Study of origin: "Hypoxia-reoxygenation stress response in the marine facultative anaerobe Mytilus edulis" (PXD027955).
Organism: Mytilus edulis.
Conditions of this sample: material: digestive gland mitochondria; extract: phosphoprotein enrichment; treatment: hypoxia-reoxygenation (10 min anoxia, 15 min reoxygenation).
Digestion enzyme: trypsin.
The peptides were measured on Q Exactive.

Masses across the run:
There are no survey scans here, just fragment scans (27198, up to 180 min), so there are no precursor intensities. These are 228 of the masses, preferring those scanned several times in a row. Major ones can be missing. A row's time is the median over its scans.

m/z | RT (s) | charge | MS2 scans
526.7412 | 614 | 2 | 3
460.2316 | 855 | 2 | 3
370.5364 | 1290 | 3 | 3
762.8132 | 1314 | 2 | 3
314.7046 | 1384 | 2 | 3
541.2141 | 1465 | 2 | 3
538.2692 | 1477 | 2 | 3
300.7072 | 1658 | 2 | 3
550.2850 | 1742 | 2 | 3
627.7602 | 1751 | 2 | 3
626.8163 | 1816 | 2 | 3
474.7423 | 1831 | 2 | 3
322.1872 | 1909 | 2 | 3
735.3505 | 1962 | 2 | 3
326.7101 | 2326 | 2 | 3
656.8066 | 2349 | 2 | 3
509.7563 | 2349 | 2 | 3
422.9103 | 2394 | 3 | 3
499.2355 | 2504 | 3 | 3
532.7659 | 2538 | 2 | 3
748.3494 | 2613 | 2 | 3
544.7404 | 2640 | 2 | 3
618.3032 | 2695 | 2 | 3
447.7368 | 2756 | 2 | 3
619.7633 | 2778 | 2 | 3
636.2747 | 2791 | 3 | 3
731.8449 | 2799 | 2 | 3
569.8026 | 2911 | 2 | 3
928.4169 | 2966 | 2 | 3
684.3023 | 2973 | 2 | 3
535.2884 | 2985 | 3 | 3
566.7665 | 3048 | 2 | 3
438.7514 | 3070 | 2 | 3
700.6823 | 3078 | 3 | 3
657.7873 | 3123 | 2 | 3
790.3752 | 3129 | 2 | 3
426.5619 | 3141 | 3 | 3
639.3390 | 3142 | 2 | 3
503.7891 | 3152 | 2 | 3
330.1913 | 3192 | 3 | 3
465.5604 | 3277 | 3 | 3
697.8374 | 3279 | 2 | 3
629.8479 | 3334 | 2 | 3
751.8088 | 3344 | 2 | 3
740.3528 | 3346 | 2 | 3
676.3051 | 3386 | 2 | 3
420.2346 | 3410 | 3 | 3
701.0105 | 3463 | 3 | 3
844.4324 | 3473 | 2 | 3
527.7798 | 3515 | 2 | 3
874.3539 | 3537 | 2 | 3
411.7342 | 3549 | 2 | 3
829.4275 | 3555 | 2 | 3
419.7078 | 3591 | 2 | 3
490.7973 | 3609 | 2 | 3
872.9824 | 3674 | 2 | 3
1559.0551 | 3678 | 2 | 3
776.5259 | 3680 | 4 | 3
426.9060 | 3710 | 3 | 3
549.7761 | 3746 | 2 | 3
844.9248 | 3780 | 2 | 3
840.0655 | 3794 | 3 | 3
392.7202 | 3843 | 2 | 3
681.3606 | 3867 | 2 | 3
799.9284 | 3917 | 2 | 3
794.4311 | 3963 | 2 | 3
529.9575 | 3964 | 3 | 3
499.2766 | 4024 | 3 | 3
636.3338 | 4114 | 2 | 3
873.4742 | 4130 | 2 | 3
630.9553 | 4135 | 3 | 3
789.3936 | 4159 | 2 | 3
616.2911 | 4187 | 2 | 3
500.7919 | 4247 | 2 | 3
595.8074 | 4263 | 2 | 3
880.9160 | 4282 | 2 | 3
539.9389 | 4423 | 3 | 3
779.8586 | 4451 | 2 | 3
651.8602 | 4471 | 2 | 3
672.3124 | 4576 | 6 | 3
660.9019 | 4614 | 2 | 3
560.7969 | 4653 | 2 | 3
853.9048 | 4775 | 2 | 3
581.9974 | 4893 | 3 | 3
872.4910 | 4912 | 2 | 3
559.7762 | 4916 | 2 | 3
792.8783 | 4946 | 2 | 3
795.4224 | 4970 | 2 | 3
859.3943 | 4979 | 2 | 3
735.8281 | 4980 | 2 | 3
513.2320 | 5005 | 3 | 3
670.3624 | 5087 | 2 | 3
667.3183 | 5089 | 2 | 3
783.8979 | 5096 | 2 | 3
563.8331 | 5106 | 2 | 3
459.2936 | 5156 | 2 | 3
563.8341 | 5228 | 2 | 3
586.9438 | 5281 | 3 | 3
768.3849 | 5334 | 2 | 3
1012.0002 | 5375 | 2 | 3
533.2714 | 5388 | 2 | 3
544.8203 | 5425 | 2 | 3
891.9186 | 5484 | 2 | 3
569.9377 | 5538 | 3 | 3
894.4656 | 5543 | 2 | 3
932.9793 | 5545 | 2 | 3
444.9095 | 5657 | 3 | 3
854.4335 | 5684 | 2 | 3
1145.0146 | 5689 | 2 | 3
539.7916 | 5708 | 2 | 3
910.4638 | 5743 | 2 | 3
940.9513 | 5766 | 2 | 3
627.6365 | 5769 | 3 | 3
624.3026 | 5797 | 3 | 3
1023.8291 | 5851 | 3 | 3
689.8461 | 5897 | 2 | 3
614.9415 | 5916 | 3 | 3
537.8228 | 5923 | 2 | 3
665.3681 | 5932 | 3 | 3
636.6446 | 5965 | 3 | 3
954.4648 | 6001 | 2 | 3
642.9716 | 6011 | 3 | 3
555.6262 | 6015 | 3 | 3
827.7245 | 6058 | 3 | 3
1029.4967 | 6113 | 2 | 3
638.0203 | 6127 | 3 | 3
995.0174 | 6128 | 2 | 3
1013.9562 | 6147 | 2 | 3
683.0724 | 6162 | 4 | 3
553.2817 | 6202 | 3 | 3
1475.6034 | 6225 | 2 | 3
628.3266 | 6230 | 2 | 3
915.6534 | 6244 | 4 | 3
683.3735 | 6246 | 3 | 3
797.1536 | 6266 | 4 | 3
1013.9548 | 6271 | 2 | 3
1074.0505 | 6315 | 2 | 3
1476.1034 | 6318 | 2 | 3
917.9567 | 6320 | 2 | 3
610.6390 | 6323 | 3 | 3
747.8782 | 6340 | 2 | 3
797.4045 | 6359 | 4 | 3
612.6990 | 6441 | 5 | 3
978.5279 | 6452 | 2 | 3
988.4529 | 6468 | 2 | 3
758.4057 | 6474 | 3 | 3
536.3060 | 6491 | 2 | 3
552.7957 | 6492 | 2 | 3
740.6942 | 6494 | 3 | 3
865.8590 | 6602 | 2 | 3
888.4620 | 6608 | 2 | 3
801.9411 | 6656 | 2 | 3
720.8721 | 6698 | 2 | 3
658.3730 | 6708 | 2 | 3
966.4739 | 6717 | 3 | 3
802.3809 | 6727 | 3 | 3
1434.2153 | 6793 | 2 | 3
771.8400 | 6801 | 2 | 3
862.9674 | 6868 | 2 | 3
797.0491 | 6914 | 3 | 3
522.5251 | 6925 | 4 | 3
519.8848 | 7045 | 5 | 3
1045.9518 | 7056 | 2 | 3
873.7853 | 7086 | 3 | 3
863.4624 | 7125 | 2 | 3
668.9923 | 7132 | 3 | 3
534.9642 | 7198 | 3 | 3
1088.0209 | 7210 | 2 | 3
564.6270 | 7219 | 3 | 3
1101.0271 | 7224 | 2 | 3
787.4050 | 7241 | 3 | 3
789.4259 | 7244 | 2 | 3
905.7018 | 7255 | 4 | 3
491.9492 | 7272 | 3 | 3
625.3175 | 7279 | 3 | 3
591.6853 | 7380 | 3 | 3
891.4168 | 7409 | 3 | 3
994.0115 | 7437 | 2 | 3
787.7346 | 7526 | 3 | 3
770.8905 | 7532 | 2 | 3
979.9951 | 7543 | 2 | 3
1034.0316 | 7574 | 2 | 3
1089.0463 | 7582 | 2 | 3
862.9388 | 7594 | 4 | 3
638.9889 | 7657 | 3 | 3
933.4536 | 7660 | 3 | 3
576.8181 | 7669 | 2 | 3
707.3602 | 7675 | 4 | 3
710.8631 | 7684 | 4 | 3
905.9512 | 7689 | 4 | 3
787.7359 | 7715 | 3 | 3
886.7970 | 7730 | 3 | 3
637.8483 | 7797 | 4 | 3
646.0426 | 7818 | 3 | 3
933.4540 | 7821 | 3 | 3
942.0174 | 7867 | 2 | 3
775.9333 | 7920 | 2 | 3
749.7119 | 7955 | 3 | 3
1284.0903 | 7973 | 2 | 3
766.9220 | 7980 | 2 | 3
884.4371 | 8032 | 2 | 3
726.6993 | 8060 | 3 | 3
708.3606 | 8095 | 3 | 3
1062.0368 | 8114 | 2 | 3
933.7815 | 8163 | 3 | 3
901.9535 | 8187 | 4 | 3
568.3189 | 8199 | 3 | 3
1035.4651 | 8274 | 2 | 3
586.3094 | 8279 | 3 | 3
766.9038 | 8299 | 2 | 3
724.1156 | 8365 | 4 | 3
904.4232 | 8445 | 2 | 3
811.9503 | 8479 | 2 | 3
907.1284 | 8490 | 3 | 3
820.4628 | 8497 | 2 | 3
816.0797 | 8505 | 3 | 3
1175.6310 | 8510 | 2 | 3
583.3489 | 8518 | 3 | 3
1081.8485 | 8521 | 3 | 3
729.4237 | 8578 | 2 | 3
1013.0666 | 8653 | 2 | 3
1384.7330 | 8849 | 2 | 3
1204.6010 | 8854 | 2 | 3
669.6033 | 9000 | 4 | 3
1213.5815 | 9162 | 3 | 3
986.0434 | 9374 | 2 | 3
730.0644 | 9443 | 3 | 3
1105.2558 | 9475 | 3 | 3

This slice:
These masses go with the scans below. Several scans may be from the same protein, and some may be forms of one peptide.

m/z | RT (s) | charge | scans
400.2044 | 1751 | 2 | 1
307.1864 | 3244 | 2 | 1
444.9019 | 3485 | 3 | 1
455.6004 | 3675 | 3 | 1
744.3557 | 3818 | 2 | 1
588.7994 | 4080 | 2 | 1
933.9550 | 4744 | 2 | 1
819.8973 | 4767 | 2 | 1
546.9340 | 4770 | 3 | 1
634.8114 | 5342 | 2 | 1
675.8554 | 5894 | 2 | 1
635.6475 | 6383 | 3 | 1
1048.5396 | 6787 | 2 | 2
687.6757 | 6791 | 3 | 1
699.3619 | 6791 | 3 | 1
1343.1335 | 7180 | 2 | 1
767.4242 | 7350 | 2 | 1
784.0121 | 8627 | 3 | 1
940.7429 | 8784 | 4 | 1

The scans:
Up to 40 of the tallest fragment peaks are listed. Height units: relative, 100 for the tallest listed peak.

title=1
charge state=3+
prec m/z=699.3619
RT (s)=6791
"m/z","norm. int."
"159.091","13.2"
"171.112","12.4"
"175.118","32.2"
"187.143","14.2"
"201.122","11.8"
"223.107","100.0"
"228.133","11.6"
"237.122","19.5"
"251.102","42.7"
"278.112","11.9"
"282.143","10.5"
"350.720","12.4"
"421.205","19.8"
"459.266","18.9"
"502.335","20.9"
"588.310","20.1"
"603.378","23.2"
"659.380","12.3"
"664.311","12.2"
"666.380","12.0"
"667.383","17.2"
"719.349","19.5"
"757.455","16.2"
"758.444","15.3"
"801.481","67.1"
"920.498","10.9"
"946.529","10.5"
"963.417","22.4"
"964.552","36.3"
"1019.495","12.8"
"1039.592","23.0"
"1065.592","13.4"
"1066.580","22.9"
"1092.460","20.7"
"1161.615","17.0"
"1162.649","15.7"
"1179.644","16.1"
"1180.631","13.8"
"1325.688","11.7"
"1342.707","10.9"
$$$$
Candidate peptides:
- SYIGIGYYNTYTPTTILR (prob. 99%)
Peak identities: 175.12 -> y1 +R, 502.34 -> y4 +TIL, 603.38 -> y5 +T, 350.72 -> y6++ +P, 801.48 -> y7 +T, 964.55 -> y8 +Y, 1065.59 -> y9 +T, 1179.64 -> y10 +N, 1342.71 -> y11 +Y, 251.10 -> b2 +SY, 421.21 -> b4 +IG, 946.53 -> y8-H2O, 1161.62 -> y10-H2O, 1325.69 -> y11-NH3, 223.11 -> a2, 171.11 -> int. IG, 228.13 -> int. GIG, 278.11 -> int. YN

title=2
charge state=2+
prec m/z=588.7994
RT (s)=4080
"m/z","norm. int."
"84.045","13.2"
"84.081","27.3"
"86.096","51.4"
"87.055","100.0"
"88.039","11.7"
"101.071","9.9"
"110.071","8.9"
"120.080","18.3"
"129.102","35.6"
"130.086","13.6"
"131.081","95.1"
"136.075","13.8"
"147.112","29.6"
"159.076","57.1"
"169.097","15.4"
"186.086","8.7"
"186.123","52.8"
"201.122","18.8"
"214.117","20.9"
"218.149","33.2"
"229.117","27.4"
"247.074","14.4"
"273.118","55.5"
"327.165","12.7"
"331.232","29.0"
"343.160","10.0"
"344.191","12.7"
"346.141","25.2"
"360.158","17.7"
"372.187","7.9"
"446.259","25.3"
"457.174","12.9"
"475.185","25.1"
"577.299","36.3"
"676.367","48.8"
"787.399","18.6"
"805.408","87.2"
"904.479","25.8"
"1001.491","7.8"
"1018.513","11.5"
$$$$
Candidate peptides:
- SANVEVMDIAK (prob. 99%)
Peak identities: 147.11 -> y1 +K, 218.15 -> y2 +A, 331.23 -> y3 +I, 446.26 -> y4 +D, 577.30 -> y5 +M, 676.37 -> y6 +V, 805.41 -> y7 +E, 904.48 -> y8 +V, 1018.51 -> y9 +N, 159.08 -> b2 +SA, 273.12 -> b3 +N, 372.19 -> b4 +V, 129.10 -> y1-H2O, 130.09 -> y1-NH3, 201.12 -> y2-NH3, 787.40 -> y7-H2O, 1001.49 -> y9-NH3, 131.08 -> a2, 344.19 -> a4, 186.09 -> int. AN, 186.12 -> int. NV-CO, 214.12 -> int. NV, 229.12 -> int. VE, 247.07 -> int. MD, 343.16 -> int. NVE, 346.14 -> int. VMD, 360.16 -> int. EVM, 475.19 -> int. EVMD, 84.05 -> imm E-H2O, 84.08 -> imm K-NH3, 86.10 -> imm L/I, 87.06 -> imm N, 88.04 -> imm D

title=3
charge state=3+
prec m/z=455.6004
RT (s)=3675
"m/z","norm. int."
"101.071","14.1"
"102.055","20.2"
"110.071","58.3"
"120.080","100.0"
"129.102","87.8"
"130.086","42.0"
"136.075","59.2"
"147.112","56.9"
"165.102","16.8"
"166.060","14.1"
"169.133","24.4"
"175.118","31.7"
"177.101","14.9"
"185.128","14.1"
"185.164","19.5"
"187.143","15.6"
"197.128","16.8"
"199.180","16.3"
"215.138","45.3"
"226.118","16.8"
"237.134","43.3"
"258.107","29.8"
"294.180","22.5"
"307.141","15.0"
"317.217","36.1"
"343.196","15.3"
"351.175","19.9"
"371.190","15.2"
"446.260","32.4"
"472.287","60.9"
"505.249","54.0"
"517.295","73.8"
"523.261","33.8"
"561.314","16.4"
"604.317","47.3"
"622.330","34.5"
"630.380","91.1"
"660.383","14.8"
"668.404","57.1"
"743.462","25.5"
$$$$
Candidate peptides:
- VHNATVILAEGLK (prob. 99%)
Peak identities: 147.11 -> y1 +K, 317.22 -> y3 +GL, 446.26 -> y4 +E, 517.30 -> y5 +A, 630.38 -> y6 +L, 743.46 -> y7 +I, 237.13 -> b2 +VH, 351.18 -> b3 +N, 523.26 -> b5 +AT, 622.33 -> b6 +V, 129.10 -> y1-H2O, 130.09 -> y1-NH3, 505.25 -> b5-H2O, 604.32 -> b6-H2O, 185.13 -> int. LA, 258.11 -> int. AEG, 371.19 -> int. LAEG, 102.06 -> imm E, 110.07 -> imm H

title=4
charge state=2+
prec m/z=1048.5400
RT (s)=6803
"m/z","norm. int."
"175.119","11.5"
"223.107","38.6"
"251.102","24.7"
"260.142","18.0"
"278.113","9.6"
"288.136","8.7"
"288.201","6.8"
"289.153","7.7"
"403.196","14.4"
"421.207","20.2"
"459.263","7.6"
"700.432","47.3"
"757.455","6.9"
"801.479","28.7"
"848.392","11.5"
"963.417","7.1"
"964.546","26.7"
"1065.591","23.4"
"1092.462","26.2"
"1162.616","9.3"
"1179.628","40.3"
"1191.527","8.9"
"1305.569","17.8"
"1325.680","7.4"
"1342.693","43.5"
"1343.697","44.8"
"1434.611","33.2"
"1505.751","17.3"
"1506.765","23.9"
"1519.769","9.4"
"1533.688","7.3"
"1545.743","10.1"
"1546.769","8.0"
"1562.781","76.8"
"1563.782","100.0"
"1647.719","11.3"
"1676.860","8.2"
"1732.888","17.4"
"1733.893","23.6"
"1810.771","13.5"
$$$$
Same neutral mass as scan 1, in a different charge state and at about the same time. Shared peaks include scan 1's b2, b4, y1, y7, y8, y9, y10 and y11.
Candidate peptides:
- SYIGIGYYNTYTPTTILR (prob. 99%)
Peak identities: 175.12 -> y1 +R, 288.20 -> y2 +L, 700.43 -> y6, 801.48 -> y7 +T, 964.55 -> y8 +Y, 1065.59 -> y9 +T, 1179.63 -> y10 +N, 1342.69 -> y11 +Y, 1505.75 -> y12 +Y, 1562.78 -> y13 +G, 1732.89 -> y15 +GI, 251.10 -> b2 +SY, 421.21 -> b4 +IG, 1162.62 -> y10-NH3, 1325.68 -> y11-NH3, 1545.74 -> y13-NH3, 403.20 -> b4-H2O, 223.11 -> a2, 278.11 -> int. YN, 1343.70 -> y11 isotope, 1506.77 -> y12 isotope, 1563.78 -> y13 isotope, 1733.89 -> y15 isotope

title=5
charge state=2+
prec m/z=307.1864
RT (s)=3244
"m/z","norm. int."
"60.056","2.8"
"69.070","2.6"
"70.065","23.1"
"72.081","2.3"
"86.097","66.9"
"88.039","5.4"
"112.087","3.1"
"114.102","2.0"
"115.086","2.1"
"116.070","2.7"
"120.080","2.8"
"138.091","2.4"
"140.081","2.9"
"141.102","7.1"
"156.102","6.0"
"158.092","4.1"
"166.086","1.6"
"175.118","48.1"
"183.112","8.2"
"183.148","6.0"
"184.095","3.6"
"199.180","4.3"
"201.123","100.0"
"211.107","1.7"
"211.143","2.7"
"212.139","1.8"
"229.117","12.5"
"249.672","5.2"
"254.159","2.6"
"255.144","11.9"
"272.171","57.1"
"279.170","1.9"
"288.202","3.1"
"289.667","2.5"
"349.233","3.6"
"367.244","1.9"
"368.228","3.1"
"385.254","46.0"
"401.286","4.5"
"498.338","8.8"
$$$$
Candidate peptides: unidentified

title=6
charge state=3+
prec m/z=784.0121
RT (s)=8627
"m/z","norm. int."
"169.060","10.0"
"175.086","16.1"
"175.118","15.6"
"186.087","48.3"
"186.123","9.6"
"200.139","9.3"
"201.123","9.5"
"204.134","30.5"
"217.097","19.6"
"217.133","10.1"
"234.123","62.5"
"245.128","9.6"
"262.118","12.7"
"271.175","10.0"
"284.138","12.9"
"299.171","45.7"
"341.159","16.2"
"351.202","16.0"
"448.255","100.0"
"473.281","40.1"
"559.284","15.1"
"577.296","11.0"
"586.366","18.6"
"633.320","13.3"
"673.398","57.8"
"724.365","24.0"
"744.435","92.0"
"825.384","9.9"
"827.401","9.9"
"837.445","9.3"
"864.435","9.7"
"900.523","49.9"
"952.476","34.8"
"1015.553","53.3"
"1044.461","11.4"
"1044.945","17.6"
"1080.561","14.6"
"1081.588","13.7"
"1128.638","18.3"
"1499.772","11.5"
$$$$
Candidate peptides:
- NFGDDM[Oxidation]SEDELKDIFEPFGK selected as M+1 (prob. 99%)
Peak identities: 204.13 -> y2 +GK, 351.20 -> y3 +F, 448.26 -> y4 +P, 577.30 -> y5 +E, 724.37 -> y6 +F, 837.45 -> y7 +I, 952.48 -> y8 +D, 1080.56 -> y9 +K, 827.40 -> y14++, 1044.46 -> y18++, 262.12 -> b2 +NF, 186.12 -> y2-H2O, 559.28 -> y5-H2O, 234.12 -> a2

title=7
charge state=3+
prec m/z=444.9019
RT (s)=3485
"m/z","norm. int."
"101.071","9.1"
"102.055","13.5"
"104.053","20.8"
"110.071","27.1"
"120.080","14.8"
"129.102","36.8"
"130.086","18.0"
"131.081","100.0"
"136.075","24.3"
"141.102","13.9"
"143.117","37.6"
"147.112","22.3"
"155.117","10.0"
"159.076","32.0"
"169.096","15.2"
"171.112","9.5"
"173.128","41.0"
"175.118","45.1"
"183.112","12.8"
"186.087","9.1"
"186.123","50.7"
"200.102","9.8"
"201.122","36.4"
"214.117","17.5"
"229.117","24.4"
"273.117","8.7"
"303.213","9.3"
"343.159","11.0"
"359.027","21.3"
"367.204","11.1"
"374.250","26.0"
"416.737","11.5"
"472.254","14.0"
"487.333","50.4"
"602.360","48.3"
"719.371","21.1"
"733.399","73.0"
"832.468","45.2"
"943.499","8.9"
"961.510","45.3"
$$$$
Compared with scan 2, this peptide measures about 156.10 Da heavier. Recurring here: that scan's b2 and b3. Shifted by that mass: scan 2's y1 to 303.21 (y2 here), y2 to 374.25 (y3 here), y3 to 487.33 (y4 here), y4 to 602.36 (y5 here), y5 to 733.40 (y6 here).
Candidate peptides:
- SANVEVMDIAKR (prob. 99%)
Peak identities: 175.12 -> y1 +R, 303.21 -> y2 +K, 374.25 -> y3 +A, 487.33 -> y4 +I, 602.36 -> y5 +D, 733.40 -> y6 +M, 367.20 -> y6++, 832.47 -> y7 +V, 416.74 -> y7++, 961.51 -> y8 +E, 159.08 -> b2 +SA, 273.12 -> b3 +N, 943.50 -> y8-H2O, 472.25 -> y8-H2O++, 131.08 -> a2, 186.09 -> int. AN, 186.12 -> int. NV-CO, 201.12 -> int. VE-CO, 214.12 -> int. NV, 229.12 -> int. VE, 343.16 -> int. NVE, 102.06 -> imm E, 104.05 -> imm M

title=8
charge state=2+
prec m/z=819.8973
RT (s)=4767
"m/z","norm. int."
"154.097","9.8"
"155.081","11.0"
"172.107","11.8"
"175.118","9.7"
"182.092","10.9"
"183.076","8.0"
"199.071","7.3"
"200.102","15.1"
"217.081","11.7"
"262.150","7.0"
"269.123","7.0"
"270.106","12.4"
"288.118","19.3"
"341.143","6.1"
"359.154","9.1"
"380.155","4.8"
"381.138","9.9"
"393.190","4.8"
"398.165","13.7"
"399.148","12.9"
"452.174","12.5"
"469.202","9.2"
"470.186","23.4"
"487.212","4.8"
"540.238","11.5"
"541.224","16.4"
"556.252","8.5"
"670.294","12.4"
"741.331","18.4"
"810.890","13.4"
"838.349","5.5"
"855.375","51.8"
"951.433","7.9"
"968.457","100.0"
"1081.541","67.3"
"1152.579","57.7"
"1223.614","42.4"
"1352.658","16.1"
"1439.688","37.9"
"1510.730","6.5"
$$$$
Candidate peptides:
- QASEAAILNANYMSR (prob. 99%)
Peak identities: 175.12 -> y1 +R, 262.15 -> y2 +S, 393.19 -> y3 +M, 556.25 -> y4 +Y, 670.29 -> y5 +N, 741.33 -> y6 +A, 855.38 -> y7 +N, 968.46 -> y8 +L, 1081.54 -> y9 +I, 1152.58 -> y10 +A, 1223.61 -> y11 +A, 1352.66 -> y12 +E, 1439.69 -> y13 +S, 1510.73 -> y14 +A, 200.10 -> b2 +QA, 487.21 -> b5 +SEA, 838.35 -> y7-NH3, 951.43 -> y8-NH3, 182.09 -> b2-H2O, 183.08 -> b2-NH3, 269.12 -> b3-H2O, 270.11 -> b3-NH3, 398.17 -> b4-H2O, 399.15 -> b4-NH3, 469.20 -> b5-H2O, 470.19 -> b5-NH3, 540.24 -> b6-H2O, 541.22 -> b6-NH3, 172.11 -> a2, 810.89 -> precursor-H2O++, 199.07 -> int. SE-H2O, 217.08 -> int. SE, 288.12 -> int. ASE, 359.15 -> int. ASEA

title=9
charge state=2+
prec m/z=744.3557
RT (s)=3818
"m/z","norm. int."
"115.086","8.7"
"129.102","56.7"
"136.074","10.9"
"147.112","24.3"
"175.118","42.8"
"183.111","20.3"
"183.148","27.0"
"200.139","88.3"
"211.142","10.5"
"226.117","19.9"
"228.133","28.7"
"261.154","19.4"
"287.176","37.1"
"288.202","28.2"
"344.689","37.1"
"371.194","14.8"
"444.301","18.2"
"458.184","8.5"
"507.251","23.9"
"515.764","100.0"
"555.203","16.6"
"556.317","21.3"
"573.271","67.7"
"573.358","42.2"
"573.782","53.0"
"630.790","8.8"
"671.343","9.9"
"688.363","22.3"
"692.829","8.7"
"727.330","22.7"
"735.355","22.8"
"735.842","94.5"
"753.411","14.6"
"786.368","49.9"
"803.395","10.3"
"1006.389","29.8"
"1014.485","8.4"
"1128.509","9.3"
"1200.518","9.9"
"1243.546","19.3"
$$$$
Candidate peptides:
- NLDDNIDDERLR (prob. 99%)
Peak identities: 175.12 -> y1 +R, 288.20 -> y2 +L, 444.30 -> y3 +R, 688.36 -> y5 +DE, 803.40 -> y6 +D, 515.76 -> y8++ +NI, 630.79 -> y10++ +DD, 228.13 -> b2 +NL, 458.18 -> b4 +DD, 556.32 -> y4-NH3, 671.34 -> y5-NH3, 786.37 -> y6-NH3, 507.25 -> y8-NH3++, 1243.55 -> y10-NH3, 555.20 -> b5-NH3, 200.14 -> a2, 735.36 -> precursor-H2O++, 735.84 -> precursor-NH3++

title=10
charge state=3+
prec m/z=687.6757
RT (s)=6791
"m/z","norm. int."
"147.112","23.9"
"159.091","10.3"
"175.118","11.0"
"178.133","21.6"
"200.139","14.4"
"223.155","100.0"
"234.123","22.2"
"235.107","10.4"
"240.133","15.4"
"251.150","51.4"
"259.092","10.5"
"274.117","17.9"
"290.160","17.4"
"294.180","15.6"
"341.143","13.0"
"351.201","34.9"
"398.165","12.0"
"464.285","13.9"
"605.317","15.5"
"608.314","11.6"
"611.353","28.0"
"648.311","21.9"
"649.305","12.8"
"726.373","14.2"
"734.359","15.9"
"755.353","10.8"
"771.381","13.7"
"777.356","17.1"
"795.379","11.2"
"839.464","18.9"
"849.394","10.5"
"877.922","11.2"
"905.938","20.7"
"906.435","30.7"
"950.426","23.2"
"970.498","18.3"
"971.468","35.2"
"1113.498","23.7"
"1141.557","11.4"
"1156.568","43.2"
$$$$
Candidate peptides:
- HIGPGADEKGEMLDFLGFK (prob. 99%)
Peak identities: 147.11 -> y1 +K, 294.18 -> y2 +F, 351.20 -> y3 +G, 464.29 -> y4 +L, 611.35 -> y5 +F, 726.37 -> y6 +D, 839.46 -> y7 +L, 970.50 -> y8 +M, 1156.57 -> y10 +GE, 905.94 -> y17++, 251.15 -> b2 +HI, 648.31 -> b7, 777.36 -> b8 +E, 290.16 -> b3-H2O, 223.16 -> a2, 341.14 -> int. PGAD, 906.44 -> y17++ isotope

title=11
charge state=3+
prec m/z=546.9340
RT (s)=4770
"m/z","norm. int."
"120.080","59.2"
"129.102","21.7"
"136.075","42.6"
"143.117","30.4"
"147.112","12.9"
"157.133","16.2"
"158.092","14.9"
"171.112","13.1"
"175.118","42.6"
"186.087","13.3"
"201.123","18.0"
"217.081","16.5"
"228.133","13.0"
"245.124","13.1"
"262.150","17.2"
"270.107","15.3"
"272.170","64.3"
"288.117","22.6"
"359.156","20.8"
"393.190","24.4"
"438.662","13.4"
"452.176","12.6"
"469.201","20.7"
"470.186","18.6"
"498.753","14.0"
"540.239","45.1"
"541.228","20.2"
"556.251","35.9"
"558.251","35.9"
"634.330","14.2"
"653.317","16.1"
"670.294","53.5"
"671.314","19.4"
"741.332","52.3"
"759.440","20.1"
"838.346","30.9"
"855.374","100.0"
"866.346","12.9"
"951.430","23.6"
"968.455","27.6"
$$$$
Same neutral mass as scan 8, in a different charge state and at about the same time. Recurring here: that scan's y1, y2, y3, y4, y5, y6, y7 and y8.
Candidate peptides:
- QASEAAILNANYMSR (prob. 99%)
Peak identities: 175.12 -> y1 +R, 262.15 -> y2 +S, 393.19 -> y3 +M, 556.25 -> y4 +Y, 670.29 -> y5 +N, 741.33 -> y6 +A, 855.37 -> y7 +N, 968.46 -> y8 +L, 558.25 -> b6, 158.09 -> y1-NH3, 245.12 -> y2-NH3, 838.35 -> y7-NH3, 951.43 -> y8-NH3, 270.11 -> b3-NH3, 469.20 -> b5-H2O, 470.19 -> b5-NH3, 540.24 -> b6-H2O, 541.23 -> b6-NH3, 653.32 -> b7-H2O, 186.09 -> int. NA, 217.08 -> int. SE, 228.13 -> int. LN, 288.12 -> int. ASE, 359.16 -> int. ASEA, 136.08 -> imm Y

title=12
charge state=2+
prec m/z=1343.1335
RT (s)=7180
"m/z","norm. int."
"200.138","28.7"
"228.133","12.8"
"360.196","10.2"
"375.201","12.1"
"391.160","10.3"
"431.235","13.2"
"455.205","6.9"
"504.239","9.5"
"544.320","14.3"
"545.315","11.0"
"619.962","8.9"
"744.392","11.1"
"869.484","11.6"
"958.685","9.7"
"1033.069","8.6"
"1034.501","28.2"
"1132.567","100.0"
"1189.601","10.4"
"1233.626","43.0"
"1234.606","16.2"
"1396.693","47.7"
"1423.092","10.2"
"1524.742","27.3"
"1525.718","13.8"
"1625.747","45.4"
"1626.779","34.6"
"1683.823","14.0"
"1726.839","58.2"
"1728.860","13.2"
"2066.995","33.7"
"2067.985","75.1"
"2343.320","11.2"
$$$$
Candidate peptides:
- NIFENPGWTTQ[Deamidated]YTPYQAELAQGR (prob. 65%)
- NIFENPGWTTQYTPYQAELAQGR selected as M+1 (prob. 10%)
- NIFEN[Deamidated]PGWTTQYTPYQAELAQGR (prob. 10%)
Peak identities for the leading candidate: 360.20 -> y3 +QGR, 431.24 -> y4 +A, 544.32 -> y5 +L, 744.39 -> y7 +AE, 1132.57 -> y10 +PYQ, 1233.63 -> y11 +T, 1396.69 -> y12 +Y, 1525.72 -> y13 +Q[Deamidated], 1626.78 -> y14 +T, 2067.99 -> y18, 1034.50 -> y18++, 228.13 -> b2 +NI, 375.20 -> b3 +F, 504.24 -> b4 +E, 200.14 -> a2, 391.16 -> int. FEN, 455.21 -> int. NPGW

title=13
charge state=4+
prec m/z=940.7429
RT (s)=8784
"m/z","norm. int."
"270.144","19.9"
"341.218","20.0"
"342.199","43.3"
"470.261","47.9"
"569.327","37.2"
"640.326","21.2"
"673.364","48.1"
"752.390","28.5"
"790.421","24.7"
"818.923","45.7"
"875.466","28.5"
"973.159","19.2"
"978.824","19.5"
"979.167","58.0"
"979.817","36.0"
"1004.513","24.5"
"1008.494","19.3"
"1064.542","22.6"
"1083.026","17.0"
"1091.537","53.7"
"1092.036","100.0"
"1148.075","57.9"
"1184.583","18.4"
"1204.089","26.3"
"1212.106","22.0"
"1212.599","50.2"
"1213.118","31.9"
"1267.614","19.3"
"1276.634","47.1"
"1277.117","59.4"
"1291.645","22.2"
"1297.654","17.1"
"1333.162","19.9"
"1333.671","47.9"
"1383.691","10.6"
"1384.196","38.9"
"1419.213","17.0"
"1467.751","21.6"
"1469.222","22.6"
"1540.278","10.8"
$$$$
Candidate peptides:
- DLLQVIGSPATLEQIC[Propionamide]EEIGPHPTAAIESTPFRR (prob. 40%)
Peak identities: 673.36 -> y12++, 790.42 -> y14++ +PH, 818.92 -> y15++ +G, 875.47 -> y16++ +I, 1004.51 -> y18++ +EE, 1091.54 -> y19++ +C[Propionamide], 1148.08 -> y20++ +I, 1212.11 -> y21++ +Q, 1276.63 -> y22++ +E, 1333.16 -> y23++ +L, 1383.69 -> y24++ +T, 1419.21 -> y25++ +A, 1467.75 -> y26++ +P, 978.82 -> y26+++, 1064.54 -> y29+++ +IGS, 342.20 -> b3 +DLL, 470.26 -> b4 +Q, 569.33 -> b5 +V, 1083.03 -> y19-NH3++, 1267.61 -> y22-H2O++, 1333.67 -> b25-H2O++, 270.14 -> int. PAT, 341.22 -> int. LQV, 640.33 -> int. PATLEQ, 979.17 -> y26+++ isotope, 1092.04 -> y19++ isotope, 1212.60 -> y21++ isotope

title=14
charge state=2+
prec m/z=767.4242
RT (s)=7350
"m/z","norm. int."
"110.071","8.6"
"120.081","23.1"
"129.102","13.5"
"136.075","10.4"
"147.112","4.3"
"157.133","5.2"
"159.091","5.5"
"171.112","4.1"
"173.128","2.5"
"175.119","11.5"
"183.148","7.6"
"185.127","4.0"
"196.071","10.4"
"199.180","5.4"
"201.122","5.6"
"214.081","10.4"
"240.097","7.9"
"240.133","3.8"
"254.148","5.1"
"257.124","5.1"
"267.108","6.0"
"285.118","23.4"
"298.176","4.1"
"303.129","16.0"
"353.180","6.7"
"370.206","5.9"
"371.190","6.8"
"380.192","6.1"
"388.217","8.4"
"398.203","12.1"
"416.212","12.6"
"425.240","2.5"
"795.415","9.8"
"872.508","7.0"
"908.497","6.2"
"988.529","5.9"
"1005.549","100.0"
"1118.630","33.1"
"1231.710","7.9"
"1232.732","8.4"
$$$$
Candidate peptides:
- GSSAILPISWAYIR (prob. 90%)
Peak identities: 175.12 -> y1 +R, 795.42 -> y6, 908.50 -> y7 +I, 1005.55 -> y8 +P, 1118.63 -> y9 +L, 1231.71 -> y10 +I, 303.13 -> b4, 416.21 -> b5 +I, 988.53 -> y8-NH3, 214.08 -> b3-H2O, 285.12 -> b4-H2O, 398.20 -> b5-H2O, 388.22 -> a5, 157.13 -> int. AI-CO, 173.13 -> int. IS-CO, 185.13 -> int. AI, 201.12 -> int. IS, 298.18 -> int. PIS, 136.08 -> imm Y, 159.09 -> imm W

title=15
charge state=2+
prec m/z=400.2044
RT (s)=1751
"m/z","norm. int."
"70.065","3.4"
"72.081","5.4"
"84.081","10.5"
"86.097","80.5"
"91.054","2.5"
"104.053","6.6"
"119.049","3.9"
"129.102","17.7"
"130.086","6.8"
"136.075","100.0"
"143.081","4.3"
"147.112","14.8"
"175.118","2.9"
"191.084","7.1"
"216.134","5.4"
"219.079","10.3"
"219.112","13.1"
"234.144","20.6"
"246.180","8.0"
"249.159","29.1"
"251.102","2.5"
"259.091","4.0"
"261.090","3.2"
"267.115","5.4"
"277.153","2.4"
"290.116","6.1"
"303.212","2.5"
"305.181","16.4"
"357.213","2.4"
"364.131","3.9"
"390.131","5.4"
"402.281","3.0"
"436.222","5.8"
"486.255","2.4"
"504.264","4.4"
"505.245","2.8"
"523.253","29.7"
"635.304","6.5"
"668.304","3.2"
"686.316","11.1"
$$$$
Candidate peptides:
- LYSMASK (prob. 98%)
Peak identities: 147.11 -> y1 +K, 234.14 -> y2 +S, 305.18 -> y3 +A, 436.22 -> y4 +M, 523.25 -> y5 +S, 686.32 -> y6 +Y, 277.15 -> b2 +LY, 129.10 -> y1-H2O, 130.09 -> y1-NH3, 216.13 -> y2-H2O, 505.25 -> y5-H2O, 668.30 -> y6-H2O, 249.16 -> a2, 191.08 -> int. SM-CO, 219.08 -> int. SM, 251.10 -> int. YS, 290.12 -> int. SMA, 84.08 -> imm K-NH3, 86.10 -> imm L/I, 104.05 -> imm M, 136.08 -> imm Y

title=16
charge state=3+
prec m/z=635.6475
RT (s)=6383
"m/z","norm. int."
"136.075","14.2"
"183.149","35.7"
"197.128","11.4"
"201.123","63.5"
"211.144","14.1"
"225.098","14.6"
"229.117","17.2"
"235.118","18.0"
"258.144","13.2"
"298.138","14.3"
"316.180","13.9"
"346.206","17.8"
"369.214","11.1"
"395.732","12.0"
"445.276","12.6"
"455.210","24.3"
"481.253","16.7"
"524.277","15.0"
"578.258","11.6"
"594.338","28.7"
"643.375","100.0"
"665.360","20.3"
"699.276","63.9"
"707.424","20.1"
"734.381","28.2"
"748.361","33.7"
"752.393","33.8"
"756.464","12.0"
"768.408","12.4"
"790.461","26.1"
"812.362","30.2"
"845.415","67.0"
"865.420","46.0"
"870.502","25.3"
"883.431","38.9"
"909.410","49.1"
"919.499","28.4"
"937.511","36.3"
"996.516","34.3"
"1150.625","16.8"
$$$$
Candidate peptides:
- DLSLVHSMIPLGSC[Carbamidomethyl]TM[Oxidation]K (prob. 90%)
Peak identities: 699.28 -> y6, 812.36 -> y7 +L, 909.41 -> y8 +P, 455.21 -> y8++, 229.12 -> b2 +DL, 665.36 -> b6, 752.39 -> b7 +S, 883.43 -> b8 +M, 996.52 -> b9 +I, 578.26 -> y5-CH4SO, 748.36 -> y7-CH4SO, 845.42 -> y8-CH4SO, 298.14 -> b3-H2O, 734.38 -> b7-H2O, 865.42 -> b8-H2O, 201.12 -> a2, 183.15 -> int. IP-CO, 211.14 -> int. IP, 225.10 -> int. HS, 258.14 -> int. LGS
Apparently also in the isolation window: HPVFILTEVNLPTVAQK (3+), giving 235.12 -> b2, 346.21 -> y3, 445.28 -> y4, 481.25 -> b4, 594.34 -> b5, 643.38 -> y6, 707.42 -> b6, 756.46 -> y7, 870.50 -> y8, 937.51 -> b8, 1150.63 -> b10

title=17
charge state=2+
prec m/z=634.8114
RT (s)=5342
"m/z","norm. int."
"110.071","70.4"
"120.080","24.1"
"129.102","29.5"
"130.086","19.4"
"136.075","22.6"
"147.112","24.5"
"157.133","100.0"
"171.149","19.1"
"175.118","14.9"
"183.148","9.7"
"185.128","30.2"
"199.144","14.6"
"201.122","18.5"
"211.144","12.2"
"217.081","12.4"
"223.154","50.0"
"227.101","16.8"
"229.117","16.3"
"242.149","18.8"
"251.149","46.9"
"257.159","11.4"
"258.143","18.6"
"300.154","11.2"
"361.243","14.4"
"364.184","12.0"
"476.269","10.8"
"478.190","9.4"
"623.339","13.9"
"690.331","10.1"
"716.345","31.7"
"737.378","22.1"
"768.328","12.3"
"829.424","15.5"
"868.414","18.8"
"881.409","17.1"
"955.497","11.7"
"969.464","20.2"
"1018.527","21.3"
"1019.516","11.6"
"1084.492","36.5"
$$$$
Candidate peptides:
- ALDTMNFDTIK (prob. 99%)
Peak identities: 147.11 -> y1 +K, 361.24 -> y3 +TI, 476.27 -> y4 +D, 623.34 -> y5 +F, 737.38 -> y6 +N, 868.41 -> y7 +M, 969.46 -> y8 +T, 1084.49 -> y9 +D, 185.13 -> b2 +AL, 300.15 -> b3 +D, 129.10 -> y1-H2O, 130.09 -> y1-NH3, 157.13 -> a2, 478.19 -> int. NFDT, 120.08 -> imm F

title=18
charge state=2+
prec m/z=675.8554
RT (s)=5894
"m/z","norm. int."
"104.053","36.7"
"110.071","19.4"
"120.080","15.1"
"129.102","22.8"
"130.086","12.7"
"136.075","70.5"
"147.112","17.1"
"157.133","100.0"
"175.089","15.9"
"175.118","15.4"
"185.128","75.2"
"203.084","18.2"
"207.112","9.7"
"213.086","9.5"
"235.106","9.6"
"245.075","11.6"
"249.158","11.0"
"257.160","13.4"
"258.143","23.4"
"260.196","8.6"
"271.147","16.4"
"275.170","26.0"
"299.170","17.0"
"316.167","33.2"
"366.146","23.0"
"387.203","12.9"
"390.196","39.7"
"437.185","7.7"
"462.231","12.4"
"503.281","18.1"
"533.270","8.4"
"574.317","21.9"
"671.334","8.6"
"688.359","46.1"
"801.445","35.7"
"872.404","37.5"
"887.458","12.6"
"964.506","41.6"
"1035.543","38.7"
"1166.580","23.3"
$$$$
Candidate peptides:
- AIMAYLNAIDQK (prob. 99%)
Peak identities: 147.11 -> y1 +K, 275.17 -> y2 +Q, 390.20 -> y3 +D, 503.28 -> y4 +I, 574.32 -> y5 +A, 688.36 -> y6 +N, 801.45 -> y7 +L, 964.51 -> y8 +Y, 1035.54 -> y9 +A, 1166.58 -> y10 +M, 185.13 -> b2 +AI, 316.17 -> b3 +M, 387.20 -> b4 +A, 129.10 -> y1-H2O, 130.09 -> y1-NH3, 257.16 -> y2-H2O, 258.14 -> y2-NH3, 671.33 -> y6-NH3, 157.13 -> a2, 175.09 -> int. MA-CO, 203.08 -> int. MA, 207.11 -> int. AY-CO, 235.11 -> int. AY, 299.17 -> int. LNA, 366.15 -> int. MAY, 462.23 -> int. AYLN, 104.05 -> imm M, 136.08 -> imm Y

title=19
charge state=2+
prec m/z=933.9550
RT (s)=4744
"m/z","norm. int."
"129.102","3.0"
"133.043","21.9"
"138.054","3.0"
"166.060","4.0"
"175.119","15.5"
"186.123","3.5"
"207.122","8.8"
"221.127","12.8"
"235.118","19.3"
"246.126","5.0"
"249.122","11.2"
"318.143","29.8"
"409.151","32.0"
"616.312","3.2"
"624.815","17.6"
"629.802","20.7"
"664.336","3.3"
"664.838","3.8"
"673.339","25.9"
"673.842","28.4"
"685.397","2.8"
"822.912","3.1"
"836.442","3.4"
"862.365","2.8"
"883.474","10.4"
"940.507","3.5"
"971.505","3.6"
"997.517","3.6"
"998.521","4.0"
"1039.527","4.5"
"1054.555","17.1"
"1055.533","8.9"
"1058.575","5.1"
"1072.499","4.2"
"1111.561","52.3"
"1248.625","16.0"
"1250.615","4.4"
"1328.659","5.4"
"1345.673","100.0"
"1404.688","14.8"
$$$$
Candidate peptides:
- TFC[Carbamidomethyl]IPHGGGGPGMGPIGVR (prob. 99%)
Peak identities: 175.12 -> y1 +R, 883.47 -> y9, 940.51 -> y10 +G, 997.52 -> y11 +G, 1054.56 -> y12 +G, 1111.56 -> y13 +G, 1248.63 -> y14 +H, 624.82 -> y14++, 1345.67 -> y15 +P, 673.34 -> y15++, 249.12 -> b2 +TF, 409.15 -> b3 +C[Carbamidomethyl], 1328.66 -> y15-NH3, 221.13 -> a2, 207.12 -> int. PH-CO, 235.12 -> int. PH, 133.04 -> imm C(cam), 673.84 -> y15++ isotope, 998.52 -> y11 isotope

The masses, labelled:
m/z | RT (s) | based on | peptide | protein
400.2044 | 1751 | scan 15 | LYSMASK | Glycine cleavage system P protein (A0A8S3R8L1)
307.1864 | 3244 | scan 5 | unassigned | -
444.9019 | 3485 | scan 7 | SANVEVMDIAKR | Glycine cleavage system P protein (A0A8S3R8L1)
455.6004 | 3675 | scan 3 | VHNATVILAEGLK | Glycine cleavage system P protein (A0A8S3R8L1)
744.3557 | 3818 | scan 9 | NLDDNIDDERLR | Polyadenylate-binding protein (A0A8S3TYX2)
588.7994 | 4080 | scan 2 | SANVEVMDIAK | Glycine cleavage system P protein (A0A8S3R8L1)
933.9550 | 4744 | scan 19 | TFC[Carbamidomethyl]IPHGGGGPGMGPIGVR | Glycine cleavage system P protein (A0A8S3R8L1)
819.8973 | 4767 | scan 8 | QASEAAILNANYMSR | Glycine cleavage system P protein (A0A8S3R8L1)
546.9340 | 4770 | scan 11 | QASEAAILNANYMSR | Glycine cleavage system P protein (A0A8S3R8L1)
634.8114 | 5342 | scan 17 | ALDTMNFDTIK | Polyadenylate-binding protein (A0A8S3TYX2)
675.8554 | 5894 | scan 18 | AIMAYLNAIDQK | Glycine cleavage system P protein (A0A8S3R8L1)
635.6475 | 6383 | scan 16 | DLSLVHSMIPLGSC[Carbamidomethyl]TM[Oxidation]K | Glycine cleavage system P protein (A0A8S3R8L1)
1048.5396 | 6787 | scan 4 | SYIGIGYYNTYTPTTILR | Glycine cleavage system P protein (A0A8S3R8L1)
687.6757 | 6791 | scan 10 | HIGPGADEKGEMLDFLGFK | Glycine cleavage system P protein (A0A8S3R8L1)
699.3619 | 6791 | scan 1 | SYIGIGYYNTYTPTTILR | Glycine cleavage system P protein (A0A8S3R8L1)
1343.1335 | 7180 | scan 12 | NIFENPGWTTQ[Deamidated]YTPYQAELAQGR (modification uncertain) | Glycine cleavage system P protein (A0A8S3R8L1)
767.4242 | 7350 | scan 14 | GSSAILPISWAYIR | Glycine cleavage system P protein (A0A8S3R8L1)
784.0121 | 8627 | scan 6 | NFGDDM[Oxidation]SEDELKDIFEPFGK selected as M+1 | Polyadenylate-binding protein (A0A8S3TYX2)
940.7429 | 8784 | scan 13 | DLLQVIGSPATLEQIC[Propionamide]EEIGPHPTAAIESTPFRR (only a guess) | Glycine cleavage system P protein (A0A8S3R8L1), if the peptide is right

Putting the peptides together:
- Scans 1, 2, 3, 4, 7, 8, 10, 11, 12, 14, 15, 16, 18 and 19: 12 peptides of Glycine cleavage system P protein (MEDL_18607, A0A8S3R8L1). These scans cover residues 49-67, 102-108, 114-154, 393-405, 528-544, 611-622, 738-756, 791-804, 813-827 and 858-869 of its 973 residues. Scan 13 may belong here too.
- Scans 6, 9 and 17: 3 peptides of Polyadenylate-binding protein (MEDL_46622, A0A8S3TYX2). These scans cover residues 72-82, 201-220 and 304-315 of its 647 residues.